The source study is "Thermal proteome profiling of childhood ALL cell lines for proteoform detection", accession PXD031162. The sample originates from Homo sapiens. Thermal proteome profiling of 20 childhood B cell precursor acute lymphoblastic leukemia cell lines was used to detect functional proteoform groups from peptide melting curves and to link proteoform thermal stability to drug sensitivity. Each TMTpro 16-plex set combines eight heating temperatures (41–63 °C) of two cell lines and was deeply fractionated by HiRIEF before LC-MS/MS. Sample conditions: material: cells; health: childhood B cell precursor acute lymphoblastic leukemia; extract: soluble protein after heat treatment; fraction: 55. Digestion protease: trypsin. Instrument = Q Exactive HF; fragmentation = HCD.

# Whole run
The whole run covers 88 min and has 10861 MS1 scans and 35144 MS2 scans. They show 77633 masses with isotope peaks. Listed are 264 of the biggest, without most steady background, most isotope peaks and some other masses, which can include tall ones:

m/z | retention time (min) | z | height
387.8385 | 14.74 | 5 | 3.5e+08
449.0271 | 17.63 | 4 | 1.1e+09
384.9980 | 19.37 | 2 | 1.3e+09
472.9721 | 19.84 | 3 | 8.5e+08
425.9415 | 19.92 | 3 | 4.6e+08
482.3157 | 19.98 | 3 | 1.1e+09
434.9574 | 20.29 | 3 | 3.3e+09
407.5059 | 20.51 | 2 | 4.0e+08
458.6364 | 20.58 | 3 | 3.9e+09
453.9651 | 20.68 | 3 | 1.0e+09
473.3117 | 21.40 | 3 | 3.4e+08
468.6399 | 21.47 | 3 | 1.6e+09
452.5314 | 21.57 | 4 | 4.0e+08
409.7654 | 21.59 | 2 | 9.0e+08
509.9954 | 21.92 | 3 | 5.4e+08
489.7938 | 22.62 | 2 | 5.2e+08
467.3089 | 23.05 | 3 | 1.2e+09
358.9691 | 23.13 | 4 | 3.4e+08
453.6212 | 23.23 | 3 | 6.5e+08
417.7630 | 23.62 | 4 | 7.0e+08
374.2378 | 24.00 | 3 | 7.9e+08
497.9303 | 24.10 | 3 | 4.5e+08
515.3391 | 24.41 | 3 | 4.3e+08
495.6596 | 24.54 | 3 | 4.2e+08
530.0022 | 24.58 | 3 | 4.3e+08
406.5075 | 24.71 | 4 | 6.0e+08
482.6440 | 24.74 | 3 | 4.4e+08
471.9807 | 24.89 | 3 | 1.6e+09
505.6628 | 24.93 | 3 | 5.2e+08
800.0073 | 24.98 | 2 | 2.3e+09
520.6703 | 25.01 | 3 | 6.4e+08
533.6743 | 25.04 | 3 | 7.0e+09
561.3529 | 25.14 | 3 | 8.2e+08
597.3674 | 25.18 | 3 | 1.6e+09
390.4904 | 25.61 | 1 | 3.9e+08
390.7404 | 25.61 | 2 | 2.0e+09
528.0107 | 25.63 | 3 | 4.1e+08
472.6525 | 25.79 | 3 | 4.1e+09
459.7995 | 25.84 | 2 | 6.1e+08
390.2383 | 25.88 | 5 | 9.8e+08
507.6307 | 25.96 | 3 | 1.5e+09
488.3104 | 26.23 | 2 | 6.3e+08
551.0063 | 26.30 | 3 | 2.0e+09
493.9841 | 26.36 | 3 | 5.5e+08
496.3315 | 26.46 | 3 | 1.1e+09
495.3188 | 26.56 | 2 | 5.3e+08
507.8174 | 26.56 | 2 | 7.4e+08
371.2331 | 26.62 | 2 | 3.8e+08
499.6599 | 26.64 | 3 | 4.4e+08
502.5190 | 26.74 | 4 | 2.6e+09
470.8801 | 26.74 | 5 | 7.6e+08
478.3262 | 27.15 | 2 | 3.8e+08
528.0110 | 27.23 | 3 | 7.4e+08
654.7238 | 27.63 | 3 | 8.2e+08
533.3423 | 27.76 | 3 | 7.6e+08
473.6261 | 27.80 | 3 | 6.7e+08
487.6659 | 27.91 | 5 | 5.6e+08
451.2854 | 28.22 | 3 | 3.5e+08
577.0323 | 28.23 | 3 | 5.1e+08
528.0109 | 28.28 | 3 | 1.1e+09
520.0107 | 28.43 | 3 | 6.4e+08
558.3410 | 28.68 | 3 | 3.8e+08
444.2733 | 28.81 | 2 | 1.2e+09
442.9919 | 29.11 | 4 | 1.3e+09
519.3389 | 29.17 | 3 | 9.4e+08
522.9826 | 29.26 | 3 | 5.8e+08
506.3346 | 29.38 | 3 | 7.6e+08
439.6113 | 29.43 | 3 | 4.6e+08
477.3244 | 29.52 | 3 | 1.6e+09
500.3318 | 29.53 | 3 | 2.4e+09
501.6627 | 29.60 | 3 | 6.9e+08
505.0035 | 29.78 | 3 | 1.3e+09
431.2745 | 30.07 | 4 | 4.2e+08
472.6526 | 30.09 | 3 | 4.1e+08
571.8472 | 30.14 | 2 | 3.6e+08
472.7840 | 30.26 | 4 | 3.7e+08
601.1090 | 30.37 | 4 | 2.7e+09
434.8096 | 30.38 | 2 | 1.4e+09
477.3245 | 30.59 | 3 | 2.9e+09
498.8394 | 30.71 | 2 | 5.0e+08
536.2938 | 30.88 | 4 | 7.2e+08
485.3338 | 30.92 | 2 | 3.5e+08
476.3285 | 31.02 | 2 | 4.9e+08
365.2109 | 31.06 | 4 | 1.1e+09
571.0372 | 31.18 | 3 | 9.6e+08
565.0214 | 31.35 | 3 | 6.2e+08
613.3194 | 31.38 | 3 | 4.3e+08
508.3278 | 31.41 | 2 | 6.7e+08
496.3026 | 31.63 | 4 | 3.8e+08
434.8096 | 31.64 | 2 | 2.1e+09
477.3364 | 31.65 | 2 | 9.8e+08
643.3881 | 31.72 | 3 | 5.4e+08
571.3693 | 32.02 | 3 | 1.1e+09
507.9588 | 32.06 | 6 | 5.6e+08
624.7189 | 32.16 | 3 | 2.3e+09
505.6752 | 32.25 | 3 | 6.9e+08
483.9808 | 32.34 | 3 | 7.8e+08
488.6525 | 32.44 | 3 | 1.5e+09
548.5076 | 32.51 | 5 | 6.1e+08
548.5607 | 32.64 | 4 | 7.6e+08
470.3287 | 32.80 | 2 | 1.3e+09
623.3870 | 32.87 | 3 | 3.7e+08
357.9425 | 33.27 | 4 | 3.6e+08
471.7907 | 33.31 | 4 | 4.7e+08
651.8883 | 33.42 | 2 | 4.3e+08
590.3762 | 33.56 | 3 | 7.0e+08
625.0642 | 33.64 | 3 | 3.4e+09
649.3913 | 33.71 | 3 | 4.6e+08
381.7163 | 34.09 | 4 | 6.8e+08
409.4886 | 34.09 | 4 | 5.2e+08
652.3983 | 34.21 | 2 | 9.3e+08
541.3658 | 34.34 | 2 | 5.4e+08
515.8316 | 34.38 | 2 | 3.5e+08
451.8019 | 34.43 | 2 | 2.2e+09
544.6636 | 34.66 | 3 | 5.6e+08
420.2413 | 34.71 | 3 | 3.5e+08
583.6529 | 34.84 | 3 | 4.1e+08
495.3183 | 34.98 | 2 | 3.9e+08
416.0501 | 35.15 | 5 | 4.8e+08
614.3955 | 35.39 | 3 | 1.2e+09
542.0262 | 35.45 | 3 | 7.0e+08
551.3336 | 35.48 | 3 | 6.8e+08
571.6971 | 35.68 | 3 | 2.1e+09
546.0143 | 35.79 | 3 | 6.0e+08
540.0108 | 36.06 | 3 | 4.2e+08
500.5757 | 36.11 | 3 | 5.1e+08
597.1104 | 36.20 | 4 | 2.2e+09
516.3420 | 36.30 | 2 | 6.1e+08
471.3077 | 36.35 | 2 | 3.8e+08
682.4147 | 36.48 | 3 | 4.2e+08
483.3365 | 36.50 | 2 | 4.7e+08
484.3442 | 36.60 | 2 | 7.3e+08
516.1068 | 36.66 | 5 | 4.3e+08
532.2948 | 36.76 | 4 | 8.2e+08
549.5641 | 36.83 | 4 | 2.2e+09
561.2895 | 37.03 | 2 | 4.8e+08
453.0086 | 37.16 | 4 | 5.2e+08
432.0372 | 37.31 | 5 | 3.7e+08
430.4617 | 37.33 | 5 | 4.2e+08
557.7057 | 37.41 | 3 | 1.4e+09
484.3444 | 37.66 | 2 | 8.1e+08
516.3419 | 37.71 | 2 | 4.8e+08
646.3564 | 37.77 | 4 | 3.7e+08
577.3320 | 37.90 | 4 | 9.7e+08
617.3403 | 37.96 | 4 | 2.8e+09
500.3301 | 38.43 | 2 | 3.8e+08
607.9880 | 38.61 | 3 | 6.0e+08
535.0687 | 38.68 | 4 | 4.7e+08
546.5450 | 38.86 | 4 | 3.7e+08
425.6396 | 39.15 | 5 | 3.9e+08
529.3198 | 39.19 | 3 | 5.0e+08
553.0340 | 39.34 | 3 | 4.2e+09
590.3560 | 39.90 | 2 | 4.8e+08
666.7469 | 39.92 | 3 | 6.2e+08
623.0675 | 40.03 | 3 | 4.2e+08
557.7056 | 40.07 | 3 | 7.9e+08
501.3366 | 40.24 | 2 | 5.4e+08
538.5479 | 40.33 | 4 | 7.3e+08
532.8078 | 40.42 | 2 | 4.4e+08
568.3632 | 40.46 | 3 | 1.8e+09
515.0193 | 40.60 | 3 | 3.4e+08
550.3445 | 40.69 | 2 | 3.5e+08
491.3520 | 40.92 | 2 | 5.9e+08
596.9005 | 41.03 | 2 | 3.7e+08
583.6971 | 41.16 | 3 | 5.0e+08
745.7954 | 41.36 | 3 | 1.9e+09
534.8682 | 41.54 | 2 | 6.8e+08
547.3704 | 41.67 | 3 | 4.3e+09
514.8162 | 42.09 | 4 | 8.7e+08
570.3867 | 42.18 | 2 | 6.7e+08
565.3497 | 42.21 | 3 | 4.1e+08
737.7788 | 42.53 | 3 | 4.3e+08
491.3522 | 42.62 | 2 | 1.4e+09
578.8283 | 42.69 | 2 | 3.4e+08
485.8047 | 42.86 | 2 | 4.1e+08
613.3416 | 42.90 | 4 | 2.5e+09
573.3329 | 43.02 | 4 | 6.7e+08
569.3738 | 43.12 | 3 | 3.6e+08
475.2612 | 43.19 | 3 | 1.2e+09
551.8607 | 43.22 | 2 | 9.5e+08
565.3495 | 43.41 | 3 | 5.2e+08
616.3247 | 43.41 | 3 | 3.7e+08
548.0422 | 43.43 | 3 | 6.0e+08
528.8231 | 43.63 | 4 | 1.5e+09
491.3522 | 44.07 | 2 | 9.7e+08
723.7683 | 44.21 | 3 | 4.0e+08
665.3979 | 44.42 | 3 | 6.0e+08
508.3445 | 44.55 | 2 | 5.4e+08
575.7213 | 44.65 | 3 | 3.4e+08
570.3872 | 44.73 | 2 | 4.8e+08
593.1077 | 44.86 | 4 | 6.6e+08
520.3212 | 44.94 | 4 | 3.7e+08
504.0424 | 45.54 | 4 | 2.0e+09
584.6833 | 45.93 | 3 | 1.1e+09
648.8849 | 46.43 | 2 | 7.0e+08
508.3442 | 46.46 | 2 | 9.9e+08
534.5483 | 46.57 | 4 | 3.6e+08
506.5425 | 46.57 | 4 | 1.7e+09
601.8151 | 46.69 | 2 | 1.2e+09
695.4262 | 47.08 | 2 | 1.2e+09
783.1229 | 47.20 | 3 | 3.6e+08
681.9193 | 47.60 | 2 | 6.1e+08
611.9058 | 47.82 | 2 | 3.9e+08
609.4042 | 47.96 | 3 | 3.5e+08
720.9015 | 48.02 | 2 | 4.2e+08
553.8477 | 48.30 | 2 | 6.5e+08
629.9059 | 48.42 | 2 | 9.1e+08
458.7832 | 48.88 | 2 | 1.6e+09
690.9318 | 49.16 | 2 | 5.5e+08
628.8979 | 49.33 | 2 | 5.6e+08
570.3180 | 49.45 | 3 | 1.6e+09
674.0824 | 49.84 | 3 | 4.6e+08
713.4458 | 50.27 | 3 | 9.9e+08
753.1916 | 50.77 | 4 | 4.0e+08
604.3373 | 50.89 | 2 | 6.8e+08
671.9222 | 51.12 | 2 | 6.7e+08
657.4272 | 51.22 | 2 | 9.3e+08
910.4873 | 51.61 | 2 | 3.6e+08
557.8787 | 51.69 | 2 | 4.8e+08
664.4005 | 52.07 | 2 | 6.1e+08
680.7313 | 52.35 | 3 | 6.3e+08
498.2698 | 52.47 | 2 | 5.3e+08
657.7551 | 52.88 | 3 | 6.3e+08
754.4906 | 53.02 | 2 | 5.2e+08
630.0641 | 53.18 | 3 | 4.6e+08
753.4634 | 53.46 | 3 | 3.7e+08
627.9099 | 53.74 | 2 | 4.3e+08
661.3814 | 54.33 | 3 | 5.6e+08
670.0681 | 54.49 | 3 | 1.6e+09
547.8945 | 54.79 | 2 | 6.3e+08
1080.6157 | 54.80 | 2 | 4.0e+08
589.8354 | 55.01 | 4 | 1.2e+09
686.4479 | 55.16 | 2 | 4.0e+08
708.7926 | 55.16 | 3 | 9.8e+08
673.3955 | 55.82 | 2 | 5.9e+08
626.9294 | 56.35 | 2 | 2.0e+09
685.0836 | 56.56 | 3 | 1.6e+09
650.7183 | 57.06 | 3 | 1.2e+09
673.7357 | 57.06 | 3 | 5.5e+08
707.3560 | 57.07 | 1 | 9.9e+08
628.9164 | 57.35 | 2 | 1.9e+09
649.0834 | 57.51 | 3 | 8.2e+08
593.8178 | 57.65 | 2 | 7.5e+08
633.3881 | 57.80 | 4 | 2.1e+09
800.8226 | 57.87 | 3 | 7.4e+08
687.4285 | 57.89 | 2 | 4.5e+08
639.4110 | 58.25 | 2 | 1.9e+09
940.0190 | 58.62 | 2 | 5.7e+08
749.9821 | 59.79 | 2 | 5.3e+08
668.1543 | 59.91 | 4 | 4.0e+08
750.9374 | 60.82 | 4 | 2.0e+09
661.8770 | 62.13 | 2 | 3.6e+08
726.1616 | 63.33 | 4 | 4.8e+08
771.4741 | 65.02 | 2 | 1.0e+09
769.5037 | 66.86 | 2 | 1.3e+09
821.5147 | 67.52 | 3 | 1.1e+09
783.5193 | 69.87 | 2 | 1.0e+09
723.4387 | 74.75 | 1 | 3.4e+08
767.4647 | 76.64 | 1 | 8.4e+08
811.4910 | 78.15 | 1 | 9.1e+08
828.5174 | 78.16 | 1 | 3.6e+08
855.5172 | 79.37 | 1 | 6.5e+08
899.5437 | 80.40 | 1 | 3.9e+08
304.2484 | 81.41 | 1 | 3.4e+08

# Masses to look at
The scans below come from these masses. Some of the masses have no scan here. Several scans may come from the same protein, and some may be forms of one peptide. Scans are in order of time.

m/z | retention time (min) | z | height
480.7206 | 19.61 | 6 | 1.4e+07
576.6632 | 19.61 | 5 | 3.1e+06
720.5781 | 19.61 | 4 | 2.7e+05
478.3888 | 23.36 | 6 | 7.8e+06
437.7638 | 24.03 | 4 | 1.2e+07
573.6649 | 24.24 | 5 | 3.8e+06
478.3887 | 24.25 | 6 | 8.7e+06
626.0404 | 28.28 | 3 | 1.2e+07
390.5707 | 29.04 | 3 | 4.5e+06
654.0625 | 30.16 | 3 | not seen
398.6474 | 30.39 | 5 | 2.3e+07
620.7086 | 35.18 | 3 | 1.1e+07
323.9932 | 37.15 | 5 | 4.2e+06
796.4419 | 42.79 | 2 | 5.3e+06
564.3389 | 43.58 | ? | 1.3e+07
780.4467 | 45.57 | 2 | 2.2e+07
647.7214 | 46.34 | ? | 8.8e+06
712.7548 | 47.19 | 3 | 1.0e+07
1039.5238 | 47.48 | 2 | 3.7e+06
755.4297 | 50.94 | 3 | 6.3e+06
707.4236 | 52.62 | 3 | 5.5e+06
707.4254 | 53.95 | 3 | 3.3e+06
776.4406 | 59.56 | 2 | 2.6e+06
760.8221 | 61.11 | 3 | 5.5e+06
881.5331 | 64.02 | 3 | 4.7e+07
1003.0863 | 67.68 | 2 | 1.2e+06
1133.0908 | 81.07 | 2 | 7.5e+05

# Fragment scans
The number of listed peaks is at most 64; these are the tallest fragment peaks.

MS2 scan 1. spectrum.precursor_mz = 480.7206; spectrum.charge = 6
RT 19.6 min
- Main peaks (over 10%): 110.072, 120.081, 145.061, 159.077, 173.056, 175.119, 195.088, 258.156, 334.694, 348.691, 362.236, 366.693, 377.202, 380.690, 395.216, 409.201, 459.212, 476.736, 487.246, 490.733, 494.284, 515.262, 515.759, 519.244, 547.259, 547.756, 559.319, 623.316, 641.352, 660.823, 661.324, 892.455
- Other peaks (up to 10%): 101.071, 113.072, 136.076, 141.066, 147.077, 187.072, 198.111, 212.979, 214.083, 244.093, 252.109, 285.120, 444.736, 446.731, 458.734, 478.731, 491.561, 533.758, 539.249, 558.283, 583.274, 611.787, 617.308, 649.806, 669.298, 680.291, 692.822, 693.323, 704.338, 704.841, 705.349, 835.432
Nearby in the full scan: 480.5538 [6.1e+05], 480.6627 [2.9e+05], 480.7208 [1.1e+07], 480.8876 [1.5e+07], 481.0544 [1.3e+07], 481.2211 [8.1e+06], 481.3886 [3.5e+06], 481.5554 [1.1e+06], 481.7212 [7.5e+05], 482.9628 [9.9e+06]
Explained peaks: 175.119: y1, 459.212: y3, 558.283: y4, 705.349: y5, 478.731: y8++, 547.259: y9++, 692.822: y12++, 362.236: b1, 623.316: b4, 380.690: b5++, 409.201: b6++, 490.733: b7++, 519.244: b8++, 547.756: b9++, 583.274: b10++, 611.787: b11++, 669.298: b12++, 258.156: y2-CH4SO, 395.216: y3-CH4SO, 494.284: y4-CH4SO, 641.352: y5-CH4SO, 835.432: y7-CH4SO, 892.455: y8-CH4SO, 446.731: y8-CH4SO++, 515.262: y9-CH4SO++, 660.823: y12-CH4SO++, 559.319: b4-CH4SO, 141.066: internal AS-H2O, 145.061: internal SG, 159.077: internal AS, 173.056: internal GD, 187.072: internal DA, 195.088: internal GH, 244.093: internal AGD, 252.109: internal GGH, 110.072: imm(H), 120.081: imm(F), 136.076: imm(Y), 661.324: y12-CH4SO++ 13C, 693.323: y12++ 13C
Candidate peptides: {"(tmtpro)-GM(ox)GGHGYGGAGDASSGFHGGHFVHM(ox)R": "confident, 99%"}
Source protein: Heterogeneous nuclear ribonucleoprotein H3 (HNRNPH3, P31942)

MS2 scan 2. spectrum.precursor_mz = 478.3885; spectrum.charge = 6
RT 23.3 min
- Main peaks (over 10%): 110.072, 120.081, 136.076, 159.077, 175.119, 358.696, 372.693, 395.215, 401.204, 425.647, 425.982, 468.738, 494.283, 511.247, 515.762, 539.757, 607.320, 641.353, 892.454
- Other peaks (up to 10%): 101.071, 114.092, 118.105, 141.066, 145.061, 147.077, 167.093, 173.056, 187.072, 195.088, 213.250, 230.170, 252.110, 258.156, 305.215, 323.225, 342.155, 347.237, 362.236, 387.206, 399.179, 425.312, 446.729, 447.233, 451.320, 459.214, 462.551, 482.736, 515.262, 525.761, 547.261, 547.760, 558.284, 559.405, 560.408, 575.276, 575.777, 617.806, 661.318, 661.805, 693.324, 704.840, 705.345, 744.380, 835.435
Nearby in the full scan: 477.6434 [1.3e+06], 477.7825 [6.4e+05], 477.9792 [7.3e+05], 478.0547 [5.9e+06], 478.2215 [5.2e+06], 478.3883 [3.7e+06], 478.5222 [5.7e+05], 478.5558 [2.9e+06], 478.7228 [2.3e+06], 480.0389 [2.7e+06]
Explained peaks: 175.119: y1, 459.214: y3, 558.284: y4, 705.345: y5, 547.261: y9++, 362.236: b1, 607.320: b4, 744.380: b5, 372.693: b5++, 401.204: b6++, 482.736: b7++, 511.247: b8++, 539.757: b9++, 575.276: b10++, 258.156: y2-CH4SO, 395.215: y3-CH4SO, 494.283: y4-CH4SO, 641.353: y5-CH4SO, 835.435: y7-CH4SO, 892.454: y8-CH4SO, 515.262: y9-CH4SO++, 141.066: internal AS-H2O, 145.061: internal SG, 159.077: internal AS, 167.093: internal GH-CO, 173.056: internal GD, 187.072: internal DA, 195.088: internal GH, 252.110: internal GGH, 342.155: internal GFH, 399.179: internal GFHG, 110.072: imm(H), 120.081: imm(F), 136.076: imm(Y), 305.215: whole tag, 515.762: y9-CH4SO++ 13C, 547.760: y9++ 13C, 575.777: b10++ 13C
Candidate peptides: {"(tmtpro)-GMGGHGYGGAGDASSGFHGGHFVHM(ox)R selected as M+2": "confident, 99%"}
Source protein: Heterogeneous nuclear ribonucleoprotein H3 (HNRNPH3, P31942)

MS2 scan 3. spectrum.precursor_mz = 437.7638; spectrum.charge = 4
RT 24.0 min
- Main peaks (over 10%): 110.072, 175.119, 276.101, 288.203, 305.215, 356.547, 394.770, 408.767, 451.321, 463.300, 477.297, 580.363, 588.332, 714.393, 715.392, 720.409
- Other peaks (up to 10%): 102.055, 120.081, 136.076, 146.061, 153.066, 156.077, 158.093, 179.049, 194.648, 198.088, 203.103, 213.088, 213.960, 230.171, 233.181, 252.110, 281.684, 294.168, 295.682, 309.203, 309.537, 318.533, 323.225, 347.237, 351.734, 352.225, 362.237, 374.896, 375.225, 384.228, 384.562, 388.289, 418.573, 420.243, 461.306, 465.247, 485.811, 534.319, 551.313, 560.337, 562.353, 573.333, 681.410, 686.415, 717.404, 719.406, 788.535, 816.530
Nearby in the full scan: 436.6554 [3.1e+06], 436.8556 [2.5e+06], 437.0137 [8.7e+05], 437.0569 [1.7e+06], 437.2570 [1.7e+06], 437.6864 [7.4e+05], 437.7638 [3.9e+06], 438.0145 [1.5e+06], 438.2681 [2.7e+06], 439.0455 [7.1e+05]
Explained peaks: 451.321: y1, 580.363: y2, 681.410: y3, 295.682: b2++, 352.225: b3++, 816.530: b4, 408.767: b4++, 477.297: b5++, 318.533: b5+++, 534.319: b6++, 356.547: b6+++, 562.353: y2-H2O, 573.333: b2-NH3, 686.415: b3-NH3, 788.535: a4, 252.110: internal HN, 102.055: imm(E), 110.072: imm(H), 305.215: whole tag
Candidate peptides: {"(tmtpro)-REILHNTEK(tmtpro)": "confident, 99%"}
Source protein: Leucine-rich repeat flightless-interacting protein 1 (LRRFIP1, Q32MZ4)

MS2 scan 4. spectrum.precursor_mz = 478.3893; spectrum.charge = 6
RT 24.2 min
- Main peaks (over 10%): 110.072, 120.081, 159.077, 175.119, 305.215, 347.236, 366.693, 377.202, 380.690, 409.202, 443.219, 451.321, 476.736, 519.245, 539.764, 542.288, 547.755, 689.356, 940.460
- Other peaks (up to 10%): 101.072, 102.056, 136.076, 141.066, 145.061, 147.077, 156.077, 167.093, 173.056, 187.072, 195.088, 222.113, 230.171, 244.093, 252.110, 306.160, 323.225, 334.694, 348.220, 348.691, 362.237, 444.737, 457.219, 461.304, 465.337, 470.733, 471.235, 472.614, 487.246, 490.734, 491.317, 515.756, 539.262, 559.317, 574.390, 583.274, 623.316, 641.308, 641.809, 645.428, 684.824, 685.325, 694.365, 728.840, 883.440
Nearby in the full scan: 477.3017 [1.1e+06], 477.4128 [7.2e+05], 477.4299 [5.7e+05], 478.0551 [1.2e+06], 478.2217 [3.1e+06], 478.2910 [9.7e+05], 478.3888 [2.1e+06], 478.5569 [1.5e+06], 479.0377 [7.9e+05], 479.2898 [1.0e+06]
Explained peaks: 175.119: y1, 306.160: y2, 443.219: y3, 222.113: y3++, 542.288: y4, 689.356: y5, 883.440: y7, 940.460: y8, 470.733: y8++, 539.262: y9++, 641.308: y11++, 684.824: y12++, 362.237: b1, 623.316: b4, 380.690: b5++, 409.202: b6++, 490.734: b7++, 519.245: b8++, 547.755: b9++, 583.274: b10++, 559.317: b4-CH4SO, 141.066: internal AS-H2O, 145.061: internal SG, 159.077: internal AS, 167.093: internal GH-CO, 173.056: internal GD, 187.072: internal DA, 195.088: internal GH, 244.093: internal AGD, 252.110: internal GGH, 110.072: imm(H), 120.081: imm(F), 136.076: imm(Y), 305.215: whole tag, 471.235: y8++ 13C, 539.764: y9++ 13C, 641.809: y11++ 13C, 685.325: y12++ 13C
Candidate peptides: {"(tmtpro)-GM(ox)GGHGYGGAGDASSGFHGGHFVHMR selected as M+2": "confident, 99%"}
Source protein: Heterogeneous nuclear ribonucleoprotein H3 (HNRNPH3, P31942)

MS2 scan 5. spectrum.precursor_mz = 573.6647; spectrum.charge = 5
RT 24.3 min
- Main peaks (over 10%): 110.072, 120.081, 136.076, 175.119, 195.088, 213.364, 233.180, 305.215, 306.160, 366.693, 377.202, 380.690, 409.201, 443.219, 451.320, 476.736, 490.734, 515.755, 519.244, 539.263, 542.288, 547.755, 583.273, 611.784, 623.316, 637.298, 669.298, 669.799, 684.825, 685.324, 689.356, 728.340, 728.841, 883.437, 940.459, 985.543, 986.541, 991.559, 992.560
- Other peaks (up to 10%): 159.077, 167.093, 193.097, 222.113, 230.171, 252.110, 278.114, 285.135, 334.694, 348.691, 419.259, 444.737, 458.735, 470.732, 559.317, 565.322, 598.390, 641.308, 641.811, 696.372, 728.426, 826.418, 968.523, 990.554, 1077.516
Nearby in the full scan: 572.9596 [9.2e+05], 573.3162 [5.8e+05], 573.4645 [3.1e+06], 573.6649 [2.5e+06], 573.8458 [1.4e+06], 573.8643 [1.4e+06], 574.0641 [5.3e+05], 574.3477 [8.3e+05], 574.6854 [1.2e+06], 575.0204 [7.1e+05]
Explained peaks: 175.119: y1, 306.160: y2, 443.219: y3, 222.113: y3++, 542.288: y4, 689.356: y5, 826.418: y6, 883.437: y7, 940.459: y8, 470.732: y8++, 1077.516: y9, 539.263: y9++, 641.308: y11++, 684.825: y12++, 728.340: y13++, 623.316: b4, 380.690: b5++, 409.201: b6++, 490.734: b7++, 519.244: b8++, 547.755: b9++, 583.273: b10++, 611.784: b11++, 669.298: b12++, 559.317: b4-CH4SO, 696.372: b5-CH4SO, 159.077: internal AS, 167.093: internal GH-CO, 195.088: internal GH, 252.110: internal GGH, 278.114: internal GYG, 285.135: internal FH, 110.072: imm(H), 120.081: imm(F), 136.076: imm(Y), 305.215: whole tag, 641.811: y11++ 13C, 669.799: b12++ 13C, 685.324: y12++ 13C, 728.841: y13++ 13C
Candidate peptides: {"(tmtpro)-GM(ox)GGHGYGGAGDASSGFHGGHFVHMR selected as M+1": "confident, 99%"}
Source protein: Heterogeneous nuclear ribonucleoprotein H3 (HNRNPH3, P31942)

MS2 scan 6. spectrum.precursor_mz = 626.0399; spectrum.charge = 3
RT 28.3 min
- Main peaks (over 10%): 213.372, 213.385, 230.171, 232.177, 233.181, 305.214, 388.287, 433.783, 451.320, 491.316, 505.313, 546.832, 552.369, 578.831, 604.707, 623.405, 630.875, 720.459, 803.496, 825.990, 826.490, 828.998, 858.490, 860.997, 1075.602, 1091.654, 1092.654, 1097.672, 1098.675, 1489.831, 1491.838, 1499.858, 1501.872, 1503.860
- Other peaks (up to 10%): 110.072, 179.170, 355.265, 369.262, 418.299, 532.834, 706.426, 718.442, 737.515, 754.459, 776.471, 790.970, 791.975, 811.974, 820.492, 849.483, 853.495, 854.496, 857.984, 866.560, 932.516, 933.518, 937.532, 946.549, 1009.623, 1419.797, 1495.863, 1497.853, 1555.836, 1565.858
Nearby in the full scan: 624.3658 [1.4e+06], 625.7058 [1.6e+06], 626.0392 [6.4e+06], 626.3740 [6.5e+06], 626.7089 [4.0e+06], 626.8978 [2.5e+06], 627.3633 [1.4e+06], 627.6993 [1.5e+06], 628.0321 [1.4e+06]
Explained peaks: 451.320: y1, 552.369: y2, 623.405: y3, 720.459: y4, 737.515: b1, 369.262: b1++, 866.560: b2, 433.783: b2++, 1009.623: b3, 505.313: b3++, 578.831: b4++, 803.496: y5-CH4SO, 849.483: y5-H2O, 946.549: y6-CH4SO, 1075.602: y7-CH4SO, 1092.654: b4-CH4SO, 604.707: precursor-CH4SO+++, 305.214: whole tag
Candidate peptides: {"(tmtpro)-K(tmtpro)EE(me)M(ox)PATK(tmtpro)": "probable, 90%"}
Source protein: Nuclear pore complex protein Nup153 (NUP153, P49790)

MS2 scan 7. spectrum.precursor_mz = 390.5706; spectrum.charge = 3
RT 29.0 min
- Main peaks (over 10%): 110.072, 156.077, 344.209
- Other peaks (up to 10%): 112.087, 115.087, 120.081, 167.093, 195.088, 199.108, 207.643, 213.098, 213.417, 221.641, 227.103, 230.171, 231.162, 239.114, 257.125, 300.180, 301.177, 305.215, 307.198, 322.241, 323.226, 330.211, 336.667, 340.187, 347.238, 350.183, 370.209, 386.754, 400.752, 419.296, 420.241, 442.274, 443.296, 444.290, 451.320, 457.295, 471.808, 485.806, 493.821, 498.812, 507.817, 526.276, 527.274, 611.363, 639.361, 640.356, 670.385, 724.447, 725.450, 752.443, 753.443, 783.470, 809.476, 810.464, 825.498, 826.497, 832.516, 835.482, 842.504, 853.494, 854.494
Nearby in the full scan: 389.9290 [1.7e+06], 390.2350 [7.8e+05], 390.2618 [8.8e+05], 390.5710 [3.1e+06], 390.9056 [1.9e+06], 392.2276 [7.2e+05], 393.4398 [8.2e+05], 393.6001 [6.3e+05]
Explained peaks: 156.077: y1, 257.125: y2, 370.209: y3, 231.162: b1++, 344.209: b3++, 400.752: b4++, 457.295: b5++, 507.817: b6++, 239.114: y2-H2O, 670.385: b3-NH3, 783.470: b4-NH3, 498.812: b6-H2O++, 199.108: internal PE-CO, 227.103: internal PE, 340.187: internal PEL, 110.072: imm(H), 112.087: imm(R-NH3), 305.215: whole tag
Candidate peptides: {"(tmtpro)-RPELLTH": "probable, 95%"}
Source protein: General transcription factor II-I (GTF2I, P78347)

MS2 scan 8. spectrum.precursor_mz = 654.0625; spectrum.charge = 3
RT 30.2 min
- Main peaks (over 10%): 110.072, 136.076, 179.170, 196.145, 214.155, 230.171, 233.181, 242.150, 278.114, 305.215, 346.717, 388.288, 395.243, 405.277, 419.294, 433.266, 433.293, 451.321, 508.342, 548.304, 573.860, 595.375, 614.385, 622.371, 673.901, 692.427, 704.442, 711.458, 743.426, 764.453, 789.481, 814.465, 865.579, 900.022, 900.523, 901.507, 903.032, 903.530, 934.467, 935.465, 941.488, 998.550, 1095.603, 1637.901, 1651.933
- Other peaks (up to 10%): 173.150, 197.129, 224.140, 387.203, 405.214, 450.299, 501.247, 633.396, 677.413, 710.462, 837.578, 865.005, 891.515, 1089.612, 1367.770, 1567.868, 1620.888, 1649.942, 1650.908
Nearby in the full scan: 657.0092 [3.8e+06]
Explained peaks: 451.321: y1, 614.385: y2, 743.426: y3, 814.465: y4, 901.507: y5, 998.550: y6, 1095.603: y7, 548.304: y7++, 764.453: y8++, 865.579: b2, 433.293: b2++, 573.860: b5++, 673.901: b7++, 405.277: a1, 837.578: a2, 136.076: imm(Y), 305.215: whole tag
Candidate peptides: {"(tmtpro)-QK(tmtpro)PPSAEYK(tmtpro)": "confident, 99%"}
Source protein: Microtubule-actin cross-linking factor 1, isoforms 1/2/3/4/5 (MACF1, Q9UPN3)

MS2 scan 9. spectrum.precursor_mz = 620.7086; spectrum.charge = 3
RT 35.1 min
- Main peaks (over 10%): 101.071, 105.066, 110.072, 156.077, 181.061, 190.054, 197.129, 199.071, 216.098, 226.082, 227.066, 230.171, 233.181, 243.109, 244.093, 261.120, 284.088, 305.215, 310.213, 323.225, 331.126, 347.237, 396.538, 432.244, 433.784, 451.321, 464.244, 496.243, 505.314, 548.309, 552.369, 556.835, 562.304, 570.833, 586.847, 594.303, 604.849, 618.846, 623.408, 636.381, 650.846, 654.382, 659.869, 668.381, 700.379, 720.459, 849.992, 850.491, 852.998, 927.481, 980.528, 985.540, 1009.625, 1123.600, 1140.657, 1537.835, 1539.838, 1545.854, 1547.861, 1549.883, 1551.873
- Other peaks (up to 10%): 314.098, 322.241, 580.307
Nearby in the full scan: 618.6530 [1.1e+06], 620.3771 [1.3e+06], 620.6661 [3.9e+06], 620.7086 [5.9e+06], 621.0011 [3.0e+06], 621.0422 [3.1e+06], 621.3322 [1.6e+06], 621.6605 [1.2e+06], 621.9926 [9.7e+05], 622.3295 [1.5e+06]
Relative to scan 6, this peptide measures about 15.99 Da lighter. Recurring here: that scan's b2++, b3, b3++, y1, y2, y3 and y4. Shifted by that mass, divided by the ion's charge: that scan's b4++ to 570.833.
Explained peaks: 451.321: y1, 552.369: y2, 623.408: y3, 720.459: y4, 1123.600: y7, 562.304: y7++, 433.784: b2++, 1009.625: b3, 505.314: b3++, 1140.657: b4, 570.833: b4++, 305.215: whole tag
Candidate peptides: {"(tmtpro)-K(tmtpro)EE(me)MPATK(tmtpro)": "likely, 75%", "(tmtpro)-K(tmtpro)E(me)EMPATK(tmtpro)": "unlikely, 15%"}
Source protein: Nuclear pore complex protein Nup153 (NUP153, P49790)

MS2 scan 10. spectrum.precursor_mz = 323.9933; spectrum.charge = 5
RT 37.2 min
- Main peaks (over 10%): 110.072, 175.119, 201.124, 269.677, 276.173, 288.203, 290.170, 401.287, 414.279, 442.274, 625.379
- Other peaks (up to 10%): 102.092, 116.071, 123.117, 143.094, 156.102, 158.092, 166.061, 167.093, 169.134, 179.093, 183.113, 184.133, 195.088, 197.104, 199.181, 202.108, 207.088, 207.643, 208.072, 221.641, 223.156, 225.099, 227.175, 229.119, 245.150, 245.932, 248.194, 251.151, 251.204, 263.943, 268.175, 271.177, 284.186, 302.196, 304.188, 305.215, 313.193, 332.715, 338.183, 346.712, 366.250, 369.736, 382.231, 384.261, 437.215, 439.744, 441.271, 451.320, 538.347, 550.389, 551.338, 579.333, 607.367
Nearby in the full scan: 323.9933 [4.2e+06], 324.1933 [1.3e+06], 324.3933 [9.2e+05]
Explained peaks: 175.119: y1, 288.203: y2, 401.287: y3, 538.347: y4, 269.677: y4++, 625.379: y5, 313.193: y5++, 369.736: y6++, 442.274: b1, 221.641: b1++, 579.333: b2, 290.170: b2++, 346.712: b3++, 382.231: b4++, 439.744: b5++, 158.092: y1-NH3, 271.177: y2-NH3, 384.261: y3-NH3, 607.367: y5-H2O, 304.188: y5-H2O++, 414.279: a1, 551.338: a2, 183.113: internal LS-H2O, 197.104: internal SH-CO, 199.181: internal LI-CO, 201.124: internal LS, 207.088: internal SH-H2O, 223.156: internal HL-CO, 225.099: internal SH, 227.175: internal LI, 229.119: internal DL, 251.151: internal HL, 338.183: internal LSH, 437.215: internal HLAD, 110.072: imm(H), 305.215: whole tag
Candidate peptides: {"(tmtpro)-HHLADLSHLIR": "confident, 99%"}
Source protein: Beta-citrylglutamate synthase B (RIMKLB, Q9ULI2)

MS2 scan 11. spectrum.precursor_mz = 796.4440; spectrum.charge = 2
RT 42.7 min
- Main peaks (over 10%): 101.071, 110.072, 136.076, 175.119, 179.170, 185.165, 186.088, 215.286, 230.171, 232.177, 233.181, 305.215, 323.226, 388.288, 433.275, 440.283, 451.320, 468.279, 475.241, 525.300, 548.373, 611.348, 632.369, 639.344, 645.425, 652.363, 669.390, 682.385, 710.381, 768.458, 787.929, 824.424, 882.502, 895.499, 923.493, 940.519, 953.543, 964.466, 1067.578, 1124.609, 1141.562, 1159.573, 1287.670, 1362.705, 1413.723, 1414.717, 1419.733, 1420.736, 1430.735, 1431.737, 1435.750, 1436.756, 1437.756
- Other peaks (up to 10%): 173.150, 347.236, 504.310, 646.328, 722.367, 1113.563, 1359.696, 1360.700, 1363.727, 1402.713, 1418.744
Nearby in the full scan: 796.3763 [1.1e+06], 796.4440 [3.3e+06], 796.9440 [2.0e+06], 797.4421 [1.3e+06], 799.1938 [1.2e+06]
Explained peaks: 451.320: y1, 669.390: y2, 768.458: y3, 882.502: y4, 953.543: y5, 1067.578: y6, 1124.609: y7, 468.279: b1, 525.300: b2, 639.344: b3, 710.381: b4, 824.424: b5, 923.493: b6, 1141.562: b7, 652.363: y2-NH3, 440.283: a1, 611.348: a3, 682.385: a4, 895.499: a6, 1113.563: a7, 787.929: precursor-NH3++, 186.088: internal NA, 136.076: imm(Y), 305.215: whole tag
Candidate peptides: {"(tmtpro)-YGNANVW(diox)K(tmtpro)": "probable, 90%"}
Source protein: Serine/threonine-protein phosphatase 2A catalytic subunit alpha isoform (PPP2CA, P67775) (or a close relative)

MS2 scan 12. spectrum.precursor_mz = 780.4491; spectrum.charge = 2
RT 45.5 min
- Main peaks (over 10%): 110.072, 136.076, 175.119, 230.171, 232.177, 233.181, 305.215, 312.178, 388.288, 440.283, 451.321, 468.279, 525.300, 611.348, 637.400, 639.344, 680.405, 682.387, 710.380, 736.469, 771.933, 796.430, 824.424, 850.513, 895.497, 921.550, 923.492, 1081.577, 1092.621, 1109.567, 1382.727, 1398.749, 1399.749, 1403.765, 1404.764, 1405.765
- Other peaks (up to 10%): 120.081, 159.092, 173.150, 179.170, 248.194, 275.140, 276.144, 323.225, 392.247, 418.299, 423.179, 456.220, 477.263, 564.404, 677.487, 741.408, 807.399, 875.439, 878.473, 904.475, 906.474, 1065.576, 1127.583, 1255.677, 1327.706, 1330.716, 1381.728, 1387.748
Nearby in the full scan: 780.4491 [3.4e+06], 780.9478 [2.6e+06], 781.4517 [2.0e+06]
Relative to scan 11, this peptide measures about 31.99 Da lighter. Shared peaks include scan 11's b1, b2, b3, b4, b5, b6 and y1. Moved by the same mass: scan 11's b7 to 1109.567, y2 to 637.400, y3 to 736.469, y4 to 850.513, y5 to 921.550.
Explained peaks: 451.321: y1, 637.400: y2, 736.469: y3, 850.513: y4, 921.550: y5, 1092.621: y7, 468.279: b1, 525.300: b2, 639.344: b3, 710.380: b4, 824.424: b5, 923.492: b6, 1109.567: b7, 807.399: b5-NH3, 906.474: b6-NH3, 440.283: a1, 611.348: a3, 682.387: a4, 796.430: a5, 895.497: a6, 1081.577: a7, 771.933: precursor-NH3++, 136.076: imm(Y), 159.092: imm(W), 305.215: whole tag
Candidate peptides: {"(tmtpro)-YGNANVWK(tmtpro)": "confident, 99%"}
Source protein: Serine/threonine-protein phosphatase 2A catalytic subunit alpha isoform (PPP2CA, P67775) (or a close relative)

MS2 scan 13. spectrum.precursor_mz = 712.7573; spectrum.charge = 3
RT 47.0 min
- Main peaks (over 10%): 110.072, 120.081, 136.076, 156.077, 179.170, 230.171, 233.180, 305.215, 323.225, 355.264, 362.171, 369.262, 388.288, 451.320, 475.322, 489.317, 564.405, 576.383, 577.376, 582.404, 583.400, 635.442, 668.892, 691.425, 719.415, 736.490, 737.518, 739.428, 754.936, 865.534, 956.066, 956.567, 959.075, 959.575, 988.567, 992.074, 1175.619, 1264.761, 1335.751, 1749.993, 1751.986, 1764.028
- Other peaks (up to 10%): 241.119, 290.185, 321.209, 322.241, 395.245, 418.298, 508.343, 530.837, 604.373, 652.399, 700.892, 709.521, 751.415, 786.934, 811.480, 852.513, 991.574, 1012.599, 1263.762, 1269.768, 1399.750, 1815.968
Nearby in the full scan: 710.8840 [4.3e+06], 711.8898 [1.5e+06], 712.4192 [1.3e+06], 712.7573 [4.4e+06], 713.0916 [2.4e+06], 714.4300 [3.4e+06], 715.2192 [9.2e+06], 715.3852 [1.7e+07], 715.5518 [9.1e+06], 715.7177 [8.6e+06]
Explained peaks: 451.320: y1, 564.405: y2, 635.442: y3, 736.490: y4, 865.534: y5, 1012.599: y6, 1399.750: y9, 737.518: b1, 369.262: b1++, 489.317: b3++, 700.892: b6++, 751.415: b7++, 786.934: b8++, 1335.751: y9-CH4SO, 709.521: a1, 691.425: precursor-CH4SO+++, 120.081: imm(F), 305.215: whole tag
Candidate peptides: {"(tmtpro)-K(tmtpro)PE(me)M(ox)FETAIK(tmtpro)": "probable, 90%"}
Source protein: General transcription factor II-I (GTF2I, P78347)

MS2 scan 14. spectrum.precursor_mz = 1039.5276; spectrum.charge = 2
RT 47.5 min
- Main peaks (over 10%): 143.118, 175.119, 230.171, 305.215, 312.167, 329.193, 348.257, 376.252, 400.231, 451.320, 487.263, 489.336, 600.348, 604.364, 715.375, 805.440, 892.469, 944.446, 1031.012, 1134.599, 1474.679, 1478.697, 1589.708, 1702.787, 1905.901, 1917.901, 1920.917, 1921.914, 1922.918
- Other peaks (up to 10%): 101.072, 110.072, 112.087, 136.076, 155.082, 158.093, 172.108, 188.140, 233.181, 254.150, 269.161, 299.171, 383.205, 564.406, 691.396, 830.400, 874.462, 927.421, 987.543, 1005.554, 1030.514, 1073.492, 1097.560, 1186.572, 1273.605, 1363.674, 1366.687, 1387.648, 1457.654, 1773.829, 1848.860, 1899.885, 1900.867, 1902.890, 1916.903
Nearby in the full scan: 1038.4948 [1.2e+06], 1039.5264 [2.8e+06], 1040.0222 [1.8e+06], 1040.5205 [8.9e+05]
Explained peaks: 175.119: y1, 329.193: y3, 400.231: y4, 487.263: y5, 600.348: y6, 715.375: y7, 830.400: y8, 944.446: y9, 1073.492: y10, 1186.572: y11, 1273.605: y12, 1387.648: y13, 1474.679: y14, 1589.708: y15, 1702.787: y16, 376.252: b1, 489.336: b2, 604.364: b3, 691.396: b4, 805.440: b5, 892.469: b6, 1005.554: b7, 1134.599: b8, 1363.674: b10, 1478.697: b11, 158.093: y1-NH3, 312.167: y3-NH3, 383.205: y4-NH3, 927.421: y9-NH3, 1457.654: y14-NH3, 874.462: b6-H2O, 987.543: b7-H2O, 348.257: a1, 1030.514: precursor-H2O++, 1031.012: precursor-NH3++, 155.082: internal PG, 112.087: imm(R-NH3), 305.215: whole tag
Candidate peptides: {"(tmtpro)-ALDSNSLENDDLSAPGR": "probable, 90%"}
Source protein: Leucine-rich repeat flightless-interacting protein 1 (LRRFIP1, Q32MZ4)

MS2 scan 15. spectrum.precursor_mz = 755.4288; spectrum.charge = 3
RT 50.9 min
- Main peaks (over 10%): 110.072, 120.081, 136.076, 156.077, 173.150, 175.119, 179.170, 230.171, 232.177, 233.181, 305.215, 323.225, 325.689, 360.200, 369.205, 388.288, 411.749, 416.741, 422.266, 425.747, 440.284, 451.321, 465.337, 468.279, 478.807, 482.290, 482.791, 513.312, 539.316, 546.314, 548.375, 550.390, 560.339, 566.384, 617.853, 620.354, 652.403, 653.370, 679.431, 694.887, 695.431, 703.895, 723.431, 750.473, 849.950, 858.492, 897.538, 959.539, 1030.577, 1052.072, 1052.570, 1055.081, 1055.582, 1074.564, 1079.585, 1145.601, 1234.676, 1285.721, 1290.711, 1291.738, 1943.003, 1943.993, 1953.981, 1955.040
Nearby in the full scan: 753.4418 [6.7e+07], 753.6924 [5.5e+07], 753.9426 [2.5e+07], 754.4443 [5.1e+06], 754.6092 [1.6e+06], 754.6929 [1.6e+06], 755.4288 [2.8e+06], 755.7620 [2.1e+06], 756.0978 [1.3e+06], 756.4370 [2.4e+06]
Explained peaks: 451.321: y1, 550.390: y2, 679.431: y3, 750.473: y4, 897.538: y5, 513.312: b2, 325.689: b3++, 369.205: b4++, 425.747: b5++, 482.290: b6++, 546.314: b7++, 360.200: b4-H2O++, 416.741: b5-H2O++, 110.072: imm(H), 120.081: imm(F), 305.215: whole tag, 482.791: b6++ 13C
Candidate peptides: {"(tmtpro)-HAHSILQFQ(deam)FAEVK(tmtpro)": "possible, 60%", "(tmtpro)-HAHSILQ(deam)FQFAEVK(tmtpro)": "unlikely, 20%", "(tmtpro)-HAHSILQFQFAEVK(tmtpro) selected as M+1": "unlikely, 5%"}
Source protein: Leucine-rich repeat flightless-interacting protein 1 (LRRFIP1, Q32MZ4)

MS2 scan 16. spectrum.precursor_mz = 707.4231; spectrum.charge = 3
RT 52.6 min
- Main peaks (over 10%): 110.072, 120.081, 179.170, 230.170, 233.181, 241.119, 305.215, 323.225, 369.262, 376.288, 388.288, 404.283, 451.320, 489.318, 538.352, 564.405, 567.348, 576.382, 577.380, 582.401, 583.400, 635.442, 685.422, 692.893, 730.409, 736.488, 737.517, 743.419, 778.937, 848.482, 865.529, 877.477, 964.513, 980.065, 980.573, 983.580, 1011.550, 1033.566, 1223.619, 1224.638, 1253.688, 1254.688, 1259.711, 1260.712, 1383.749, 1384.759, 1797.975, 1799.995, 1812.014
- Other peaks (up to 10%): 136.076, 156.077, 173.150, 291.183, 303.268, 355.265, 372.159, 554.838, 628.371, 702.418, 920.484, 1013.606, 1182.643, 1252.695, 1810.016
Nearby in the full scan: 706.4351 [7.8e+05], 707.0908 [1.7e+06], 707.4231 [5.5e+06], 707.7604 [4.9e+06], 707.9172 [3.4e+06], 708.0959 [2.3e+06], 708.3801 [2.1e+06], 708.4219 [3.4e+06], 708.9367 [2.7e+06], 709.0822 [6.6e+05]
Relative to scan 13, the neutral mass is about 16.00 Da lighter. Recurring here: scan 13's b1, b1++, b3++, y1, y2, y3, y4 and y5. Moved by the same mass, divided by the ion's charge: that scan's b6++ to 692.893, b7++ to 743.419, b8++ to 778.937, y9 to 1383.749.
Explained peaks: 451.320: y1, 564.405: y2, 635.442: y3, 736.488: y4, 865.529: y5, 1383.749: y9, 737.517: b1, 369.262: b1++, 489.318: b3++, 554.838: b4++, 628.371: b5++, 692.893: b6++, 743.419: b7++, 778.937: b8++, 372.159: internal PE(me)M, 120.081: imm(F), 305.215: whole tag, 1384.759: y9 13C
Candidate peptides: {"(tmtpro)-K(tmtpro)PE(me)MFETAIK(tmtpro)": "probable, 85%"}
Source protein: General transcription factor II-I (GTF2I, P78347)

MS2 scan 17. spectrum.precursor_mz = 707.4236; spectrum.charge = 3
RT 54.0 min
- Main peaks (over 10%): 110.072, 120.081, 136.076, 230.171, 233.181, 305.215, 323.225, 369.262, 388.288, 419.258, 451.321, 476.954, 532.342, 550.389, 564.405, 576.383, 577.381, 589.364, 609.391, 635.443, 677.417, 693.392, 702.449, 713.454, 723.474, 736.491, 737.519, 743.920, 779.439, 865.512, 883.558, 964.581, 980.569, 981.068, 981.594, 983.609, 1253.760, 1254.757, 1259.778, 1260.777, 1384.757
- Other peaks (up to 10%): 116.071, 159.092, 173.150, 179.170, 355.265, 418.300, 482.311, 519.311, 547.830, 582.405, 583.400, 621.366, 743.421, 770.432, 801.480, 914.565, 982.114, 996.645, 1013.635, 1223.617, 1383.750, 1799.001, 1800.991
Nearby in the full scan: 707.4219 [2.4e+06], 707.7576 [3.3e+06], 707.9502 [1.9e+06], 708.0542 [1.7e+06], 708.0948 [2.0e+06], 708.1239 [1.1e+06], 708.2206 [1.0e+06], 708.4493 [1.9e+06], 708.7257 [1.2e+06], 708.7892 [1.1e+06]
Same precursor as scan 16. A modification may sit on another residue here, which would move the fragments between the two sites. Recurring here: that scan's b1, b1++, b7++, y1, y2, y3, y4 and y9.
Explained peaks: 451.321: y1, 564.405: y2, 635.443: y3, 736.491: y4, 1383.750: y9, 737.519: b1, 369.262: b1++, 482.311: b3++, 547.830: b4++, 621.366: b5++, 743.421: b7++, 120.081: imm(F), 305.215: whole tag
Candidate peptides: {"(tmtpro)-K(tmtpro)PEMFE(me)TAIK(tmtpro)": "probable, 90%"}
Source protein: General transcription factor II-I (GTF2I, P78347)

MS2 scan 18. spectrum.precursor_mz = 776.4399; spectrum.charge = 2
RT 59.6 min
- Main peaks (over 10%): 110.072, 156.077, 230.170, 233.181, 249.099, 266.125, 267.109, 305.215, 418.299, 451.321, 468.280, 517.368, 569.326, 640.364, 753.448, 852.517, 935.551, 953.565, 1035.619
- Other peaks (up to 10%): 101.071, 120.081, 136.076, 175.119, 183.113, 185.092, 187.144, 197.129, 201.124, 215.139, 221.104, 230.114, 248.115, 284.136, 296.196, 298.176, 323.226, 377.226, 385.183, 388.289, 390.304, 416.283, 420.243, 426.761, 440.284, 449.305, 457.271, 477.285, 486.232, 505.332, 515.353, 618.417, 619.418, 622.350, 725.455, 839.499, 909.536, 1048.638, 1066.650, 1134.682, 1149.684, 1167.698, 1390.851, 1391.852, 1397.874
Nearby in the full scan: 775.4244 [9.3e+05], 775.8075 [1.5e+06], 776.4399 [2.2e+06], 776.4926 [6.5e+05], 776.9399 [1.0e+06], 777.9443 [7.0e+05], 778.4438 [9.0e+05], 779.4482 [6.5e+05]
Explained peaks: 156.077: y1, 284.136: y2, 385.183: y3, 486.232: y4, 468.280: b1, 569.326: b2, 640.364: b3, 753.448: b4, 852.517: b5, 953.565: b6, 1066.650: b7, 1167.698: b8, 266.125: y2-H2O, 267.109: y2-NH3, 622.350: b3-H2O, 935.551: b6-H2O, 1048.638: b7-H2O, 1149.684: b8-H2O, 440.284: a1, 725.455: a4, 183.113: internal VT-H2O, 187.144: internal TL-CO, 197.129: internal TL-H2O, 201.124: internal VT, 215.139: internal TL, 230.114: internal TQ, 101.071: imm(Q), 110.072: imm(H), 136.076: imm(Y), 305.215: whole tag
Candidate peptides: {"(tmtpro)-YTALVTLTTQH": "confident, 99%"}
Source protein: Microtubule-actin cross-linking factor 1, isoforms 1/2/3/4/5 (MACF1, Q9UPN3)

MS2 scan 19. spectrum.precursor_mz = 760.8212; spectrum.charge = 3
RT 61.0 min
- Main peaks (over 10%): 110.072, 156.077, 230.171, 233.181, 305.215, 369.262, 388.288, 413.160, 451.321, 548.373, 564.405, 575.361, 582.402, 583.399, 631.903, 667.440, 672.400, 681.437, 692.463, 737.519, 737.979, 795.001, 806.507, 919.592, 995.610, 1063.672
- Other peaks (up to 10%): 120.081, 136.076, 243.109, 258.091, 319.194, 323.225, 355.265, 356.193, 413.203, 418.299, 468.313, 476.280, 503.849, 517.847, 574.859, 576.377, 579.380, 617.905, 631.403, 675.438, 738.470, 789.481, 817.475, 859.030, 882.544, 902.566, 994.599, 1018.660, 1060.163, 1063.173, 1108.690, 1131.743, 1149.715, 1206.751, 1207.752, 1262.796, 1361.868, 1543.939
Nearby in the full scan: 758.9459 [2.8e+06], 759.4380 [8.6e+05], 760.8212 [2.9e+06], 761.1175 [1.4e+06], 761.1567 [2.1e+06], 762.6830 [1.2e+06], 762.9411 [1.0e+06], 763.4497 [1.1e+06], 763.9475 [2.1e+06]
Explained peaks: 451.321: y1, 564.405: y2, 692.463: y3, 806.507: y4, 919.592: y5, 1018.660: y6, 1131.743: y7, 1543.939: y11, 737.519: b1, 369.262: b1++, 468.313: b3++, 517.847: b4++, 1149.715: b5, 575.361: b5++, 1262.796: b6, 631.903: b6++, 1361.868: b7, 681.437: b7++, 737.979: b8++, 795.001: b9++, 859.030: b10++, 675.438: y3-NH3, 789.481: y4-NH3, 902.566: y5-NH3, 243.109: internal NQ, 356.193: internal INQ, 413.203: internal PTVD, 305.215: whole tag
Candidate peptides: {"(tmtpro)-K(tmtpro)PTVDLVINQLK(tmtpro)": "confident, 99%"}
Source protein: Sacsin (SACS, Q9NZJ4)

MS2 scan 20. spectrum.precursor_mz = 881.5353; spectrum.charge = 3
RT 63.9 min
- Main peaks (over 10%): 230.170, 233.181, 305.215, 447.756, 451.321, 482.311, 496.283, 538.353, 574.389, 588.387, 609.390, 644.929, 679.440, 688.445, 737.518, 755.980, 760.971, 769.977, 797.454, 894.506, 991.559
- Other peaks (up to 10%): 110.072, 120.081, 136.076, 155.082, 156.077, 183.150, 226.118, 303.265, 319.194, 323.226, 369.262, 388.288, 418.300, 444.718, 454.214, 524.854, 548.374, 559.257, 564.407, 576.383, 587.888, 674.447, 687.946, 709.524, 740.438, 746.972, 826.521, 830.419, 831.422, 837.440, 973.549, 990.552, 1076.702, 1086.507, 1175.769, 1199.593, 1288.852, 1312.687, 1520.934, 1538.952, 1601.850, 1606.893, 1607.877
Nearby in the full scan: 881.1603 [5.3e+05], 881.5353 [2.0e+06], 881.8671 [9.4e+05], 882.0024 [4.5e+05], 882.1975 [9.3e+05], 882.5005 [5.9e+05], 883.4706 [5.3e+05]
Explained peaks: 451.321: y1, 538.353: y2, 609.390: y3, 740.438: y4, 797.454: y5, 894.506: y6, 447.756: y6++, 991.559: y7, 496.283: y7++, 737.518: b1, 369.262: b1++, 482.311: b3++, 1076.702: b4, 1175.769: b5, 588.387: b5++, 1288.852: b6, 644.929: b6++, 688.445: b7++, 1538.952: b8, 769.977: b8++, 826.521: b9++, 973.549: y7-H2O, 679.440: b7-H2O++, 1520.934: b8-H2O, 760.971: b8-H2O++, 709.524: a1, 155.082: internal PG, 454.214: internal PPGMA, 136.076: imm(Y), 305.215: whole tag
Candidate peptides: {"(tmtpro)-K(tmtpro)PELVISYLPPGMASK(tmtpro)": "confident, 99%"}
Source protein: General transcription factor II-I (GTF2I, P78347)

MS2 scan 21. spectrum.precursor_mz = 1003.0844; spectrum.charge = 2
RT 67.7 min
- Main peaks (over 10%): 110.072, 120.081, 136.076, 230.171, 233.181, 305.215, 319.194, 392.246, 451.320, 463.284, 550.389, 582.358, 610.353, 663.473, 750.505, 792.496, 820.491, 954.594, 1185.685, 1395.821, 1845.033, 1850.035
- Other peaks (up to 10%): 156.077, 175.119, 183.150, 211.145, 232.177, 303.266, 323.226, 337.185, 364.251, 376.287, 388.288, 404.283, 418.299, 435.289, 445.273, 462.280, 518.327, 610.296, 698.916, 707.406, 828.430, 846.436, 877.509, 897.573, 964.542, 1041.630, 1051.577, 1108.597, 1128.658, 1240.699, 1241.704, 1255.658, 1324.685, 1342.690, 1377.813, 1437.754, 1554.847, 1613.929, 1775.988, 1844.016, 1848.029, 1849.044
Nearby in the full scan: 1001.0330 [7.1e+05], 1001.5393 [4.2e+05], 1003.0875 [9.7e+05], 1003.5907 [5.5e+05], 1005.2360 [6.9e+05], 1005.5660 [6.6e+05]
Explained peaks: 451.320: y1, 550.389: y2, 663.473: y3, 750.505: y4, 897.573: y5, 954.594: y6, 1041.630: y7, 1128.658: y8, 1185.685: y9, 1395.821: y11, 1613.929: y13, 392.246: b1, 463.284: b2, 610.353: b3, 707.406: b4, 820.491: b5, 877.509: b6, 964.542: b7, 1051.577: b8, 1108.597: b9, 1255.658: b10, 1342.690: b11, 1554.847: b13, 1377.813: y11-H2O, 445.273: b2-H2O, 1324.685: b11-H2O, 364.251: a1, 435.289: a2, 582.358: a3, 792.496: a5, 183.150: internal PI-CO, 211.145: internal PI, 120.081: imm(F), 305.215: whole tag
Candidate peptides: {"(tmtpro)-SAFPIGSSGFSLVK(tmtpro)": "confident, 99%"}
Source protein: Nuclear pore complex protein Nup153 (NUP153, P49790)

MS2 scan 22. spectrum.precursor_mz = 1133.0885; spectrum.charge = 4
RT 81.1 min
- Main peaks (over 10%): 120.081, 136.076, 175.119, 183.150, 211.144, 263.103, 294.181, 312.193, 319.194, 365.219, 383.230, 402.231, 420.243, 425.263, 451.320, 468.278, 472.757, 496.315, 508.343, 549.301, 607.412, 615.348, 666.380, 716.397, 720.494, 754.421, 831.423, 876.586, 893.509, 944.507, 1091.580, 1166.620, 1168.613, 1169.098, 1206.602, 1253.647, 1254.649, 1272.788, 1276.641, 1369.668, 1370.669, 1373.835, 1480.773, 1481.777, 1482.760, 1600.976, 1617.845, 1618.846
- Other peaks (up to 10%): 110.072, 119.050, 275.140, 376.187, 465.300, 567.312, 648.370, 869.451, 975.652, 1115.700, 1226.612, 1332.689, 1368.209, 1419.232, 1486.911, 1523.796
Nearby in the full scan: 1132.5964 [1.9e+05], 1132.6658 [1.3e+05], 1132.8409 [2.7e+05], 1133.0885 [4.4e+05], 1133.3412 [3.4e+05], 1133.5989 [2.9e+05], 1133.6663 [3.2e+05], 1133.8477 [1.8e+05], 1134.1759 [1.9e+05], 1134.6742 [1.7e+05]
Explained peaks: 175.119: y1, 425.263: y3, 754.421: y6, 869.451: y7, 1166.620: y10, 1253.647: y11, 1480.773: y14, 1617.845: y15, 1169.098: y21++, 1226.612: y22++, 1332.689: y24++, 1368.209: y25++, 1523.796: y28++, 468.278: b1, 615.348: b2, 716.397: b3, 831.423: b4, 944.507: b5, 1091.580: b6, 1206.602: b7, 1369.668: b8, 1482.760: b9, 183.150: internal LP-CO, 211.144: internal LP, 263.103: internal FD, 294.181: internal PLT-H2O, 312.193: internal PLT, 376.187: internal DLF, 383.230: internal PLTA, 496.315: internal PLTAL, 110.072: imm(H), 120.081: imm(F), 136.076: imm(Y), 1254.649: y11 13C, 1370.669: b8 13C, 1481.777: y14 13C, 1618.846: y15 13C
Candidate peptides: {"(tmtpro)-YFTDLFDYLPLTALVDGQ(deam)IFC(cam)LHGGLSPSIDTLDHIR selected as M+1": "likely, 75%", "(tmtpro)-YFTDLFDYLPLTALVDGQIFC(cam)LHGGLSPSIDTLDHIR selected as M+2": "unlikely, 15%"}
Source protein: Serine/threonine-protein phosphatase 2A catalytic subunit alpha isoform (PPP2CA, P67775) (or a close relative)

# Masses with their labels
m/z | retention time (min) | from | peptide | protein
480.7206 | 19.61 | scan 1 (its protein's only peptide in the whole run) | (tmtpro)-GM(ox)GGHGYGGAGDASSGFHGGHFVHM(ox)R | HNRNPH3 (rests on one peptide)
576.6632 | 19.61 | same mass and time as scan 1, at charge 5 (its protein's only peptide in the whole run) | (tmtpro)-GM(ox)GGHGYGGAGDASSGFHGGHFVHM(ox)R | HNRNPH3 (rests on one peptide)
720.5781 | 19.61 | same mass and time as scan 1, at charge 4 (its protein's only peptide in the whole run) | (tmtpro)-GM(ox)GGHGYGGAGDASSGFHGGHFVHM(ox)R | HNRNPH3 (rests on one peptide)
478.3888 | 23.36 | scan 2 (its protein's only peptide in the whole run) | (tmtpro)-GMGGHGYGGAGDASSGFHGGHFVHM(ox)R selected as M+2 | HNRNPH3 (rests on one peptide)
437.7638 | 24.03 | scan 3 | (tmtpro)-REILHNTEK(tmtpro) | LRRFIP1
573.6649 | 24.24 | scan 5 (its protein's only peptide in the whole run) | (tmtpro)-GM(ox)GGHGYGGAGDASSGFHGGHFVHMR selected as M+1 | HNRNPH3 (rests on one peptide)
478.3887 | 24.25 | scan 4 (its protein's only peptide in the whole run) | (tmtpro)-GM(ox)GGHGYGGAGDASSGFHGGHFVHMR selected as M+2 | HNRNPH3 (rests on one peptide)
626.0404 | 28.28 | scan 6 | (tmtpro)-K(tmtpro)EE(me)M(ox)PATK(tmtpro) | NUP153
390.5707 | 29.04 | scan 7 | (tmtpro)-RPELLTH | GTF2I
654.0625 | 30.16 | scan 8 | (tmtpro)-QK(tmtpro)PPSAEYK(tmtpro) | MACF1
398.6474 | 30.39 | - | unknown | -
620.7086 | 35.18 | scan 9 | (tmtpro)-K(tmtpro)EE(me)MPATK(tmtpro) (site uncertain) | NUP153
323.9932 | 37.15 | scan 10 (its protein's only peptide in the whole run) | (tmtpro)-HHLADLSHLIR | RIMKLB (rests on one peptide)
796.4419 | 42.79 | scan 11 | (tmtpro)-YGNANVW(diox)K(tmtpro) | PPP2CA (or a close relative)
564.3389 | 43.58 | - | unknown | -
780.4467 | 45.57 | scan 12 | (tmtpro)-YGNANVWK(tmtpro) | PPP2CA (or a close relative)
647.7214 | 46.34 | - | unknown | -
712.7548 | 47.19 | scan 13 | (tmtpro)-K(tmtpro)PE(me)M(ox)FETAIK(tmtpro) | GTF2I
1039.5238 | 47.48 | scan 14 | (tmtpro)-ALDSNSLENDDLSAPGR | LRRFIP1
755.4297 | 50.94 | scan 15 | (tmtpro)-HAHSILQFQ(deam)FAEVK(tmtpro) (uncertain) | LRRFIP1
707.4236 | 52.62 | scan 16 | (tmtpro)-K(tmtpro)PE(me)MFETAIK(tmtpro) | GTF2I
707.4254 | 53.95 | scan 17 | (tmtpro)-K(tmtpro)PEMFE(me)TAIK(tmtpro) | GTF2I
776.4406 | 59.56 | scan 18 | (tmtpro)-YTALVTLTTQH | MACF1
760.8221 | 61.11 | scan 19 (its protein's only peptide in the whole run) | (tmtpro)-K(tmtpro)PTVDLVINQLK(tmtpro) | SACS (rests on one peptide)
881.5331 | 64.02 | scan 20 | (tmtpro)-K(tmtpro)PELVISYLPPGMASK(tmtpro) | GTF2I
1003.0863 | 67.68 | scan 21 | (tmtpro)-SAFPIGSSGFSLVK(tmtpro) | NUP153
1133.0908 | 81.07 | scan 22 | (tmtpro)-YFTDLFDYLPLTALVDGQ(deam)IFC(cam)LHGGLSPSIDTLDHIR selected as M+1 (uncertain) | PPP2CA (or a close relative)

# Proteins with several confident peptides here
- Scans 3, 14 and 15: 3 peptides of Leucine-rich repeat flightless-interacting protein 1 (LRRFIP1, Q32MZ4). These scans cover residues 225-238, 315-323 and 763-779 of its 808 residues.
- Scans 6, 9 and 21: 2 peptides of Nuclear pore complex protein Nup153 (NUP153, P49790). These scans cover residues 154-167 and 1072-1079 of its 1475 residues.
- Scans 7, 13, 16, 17 and 20: 3 peptides of General transcription factor II-I (GTF2I, P78347). These scans cover residues 540-546, 645-660 and 807-816 of its 998 residues.
- Scans 8 and 18: 2 peptides of Microtubule-actin cross-linking factor 1, isoforms 1/2/3/4/5 (MACF1, Q9UPN3). These scans cover residues 1392-1402 and 5370-5378 of its 7388 residues.
- Scans 11, 12 and 22: 2 peptides of Serine/threonine-protein phosphatase 2A catalytic subunit alpha isoform (PPP2CA, P67775). These scans cover residues 137-181 of its 309 residues. Each could also come from a close relative.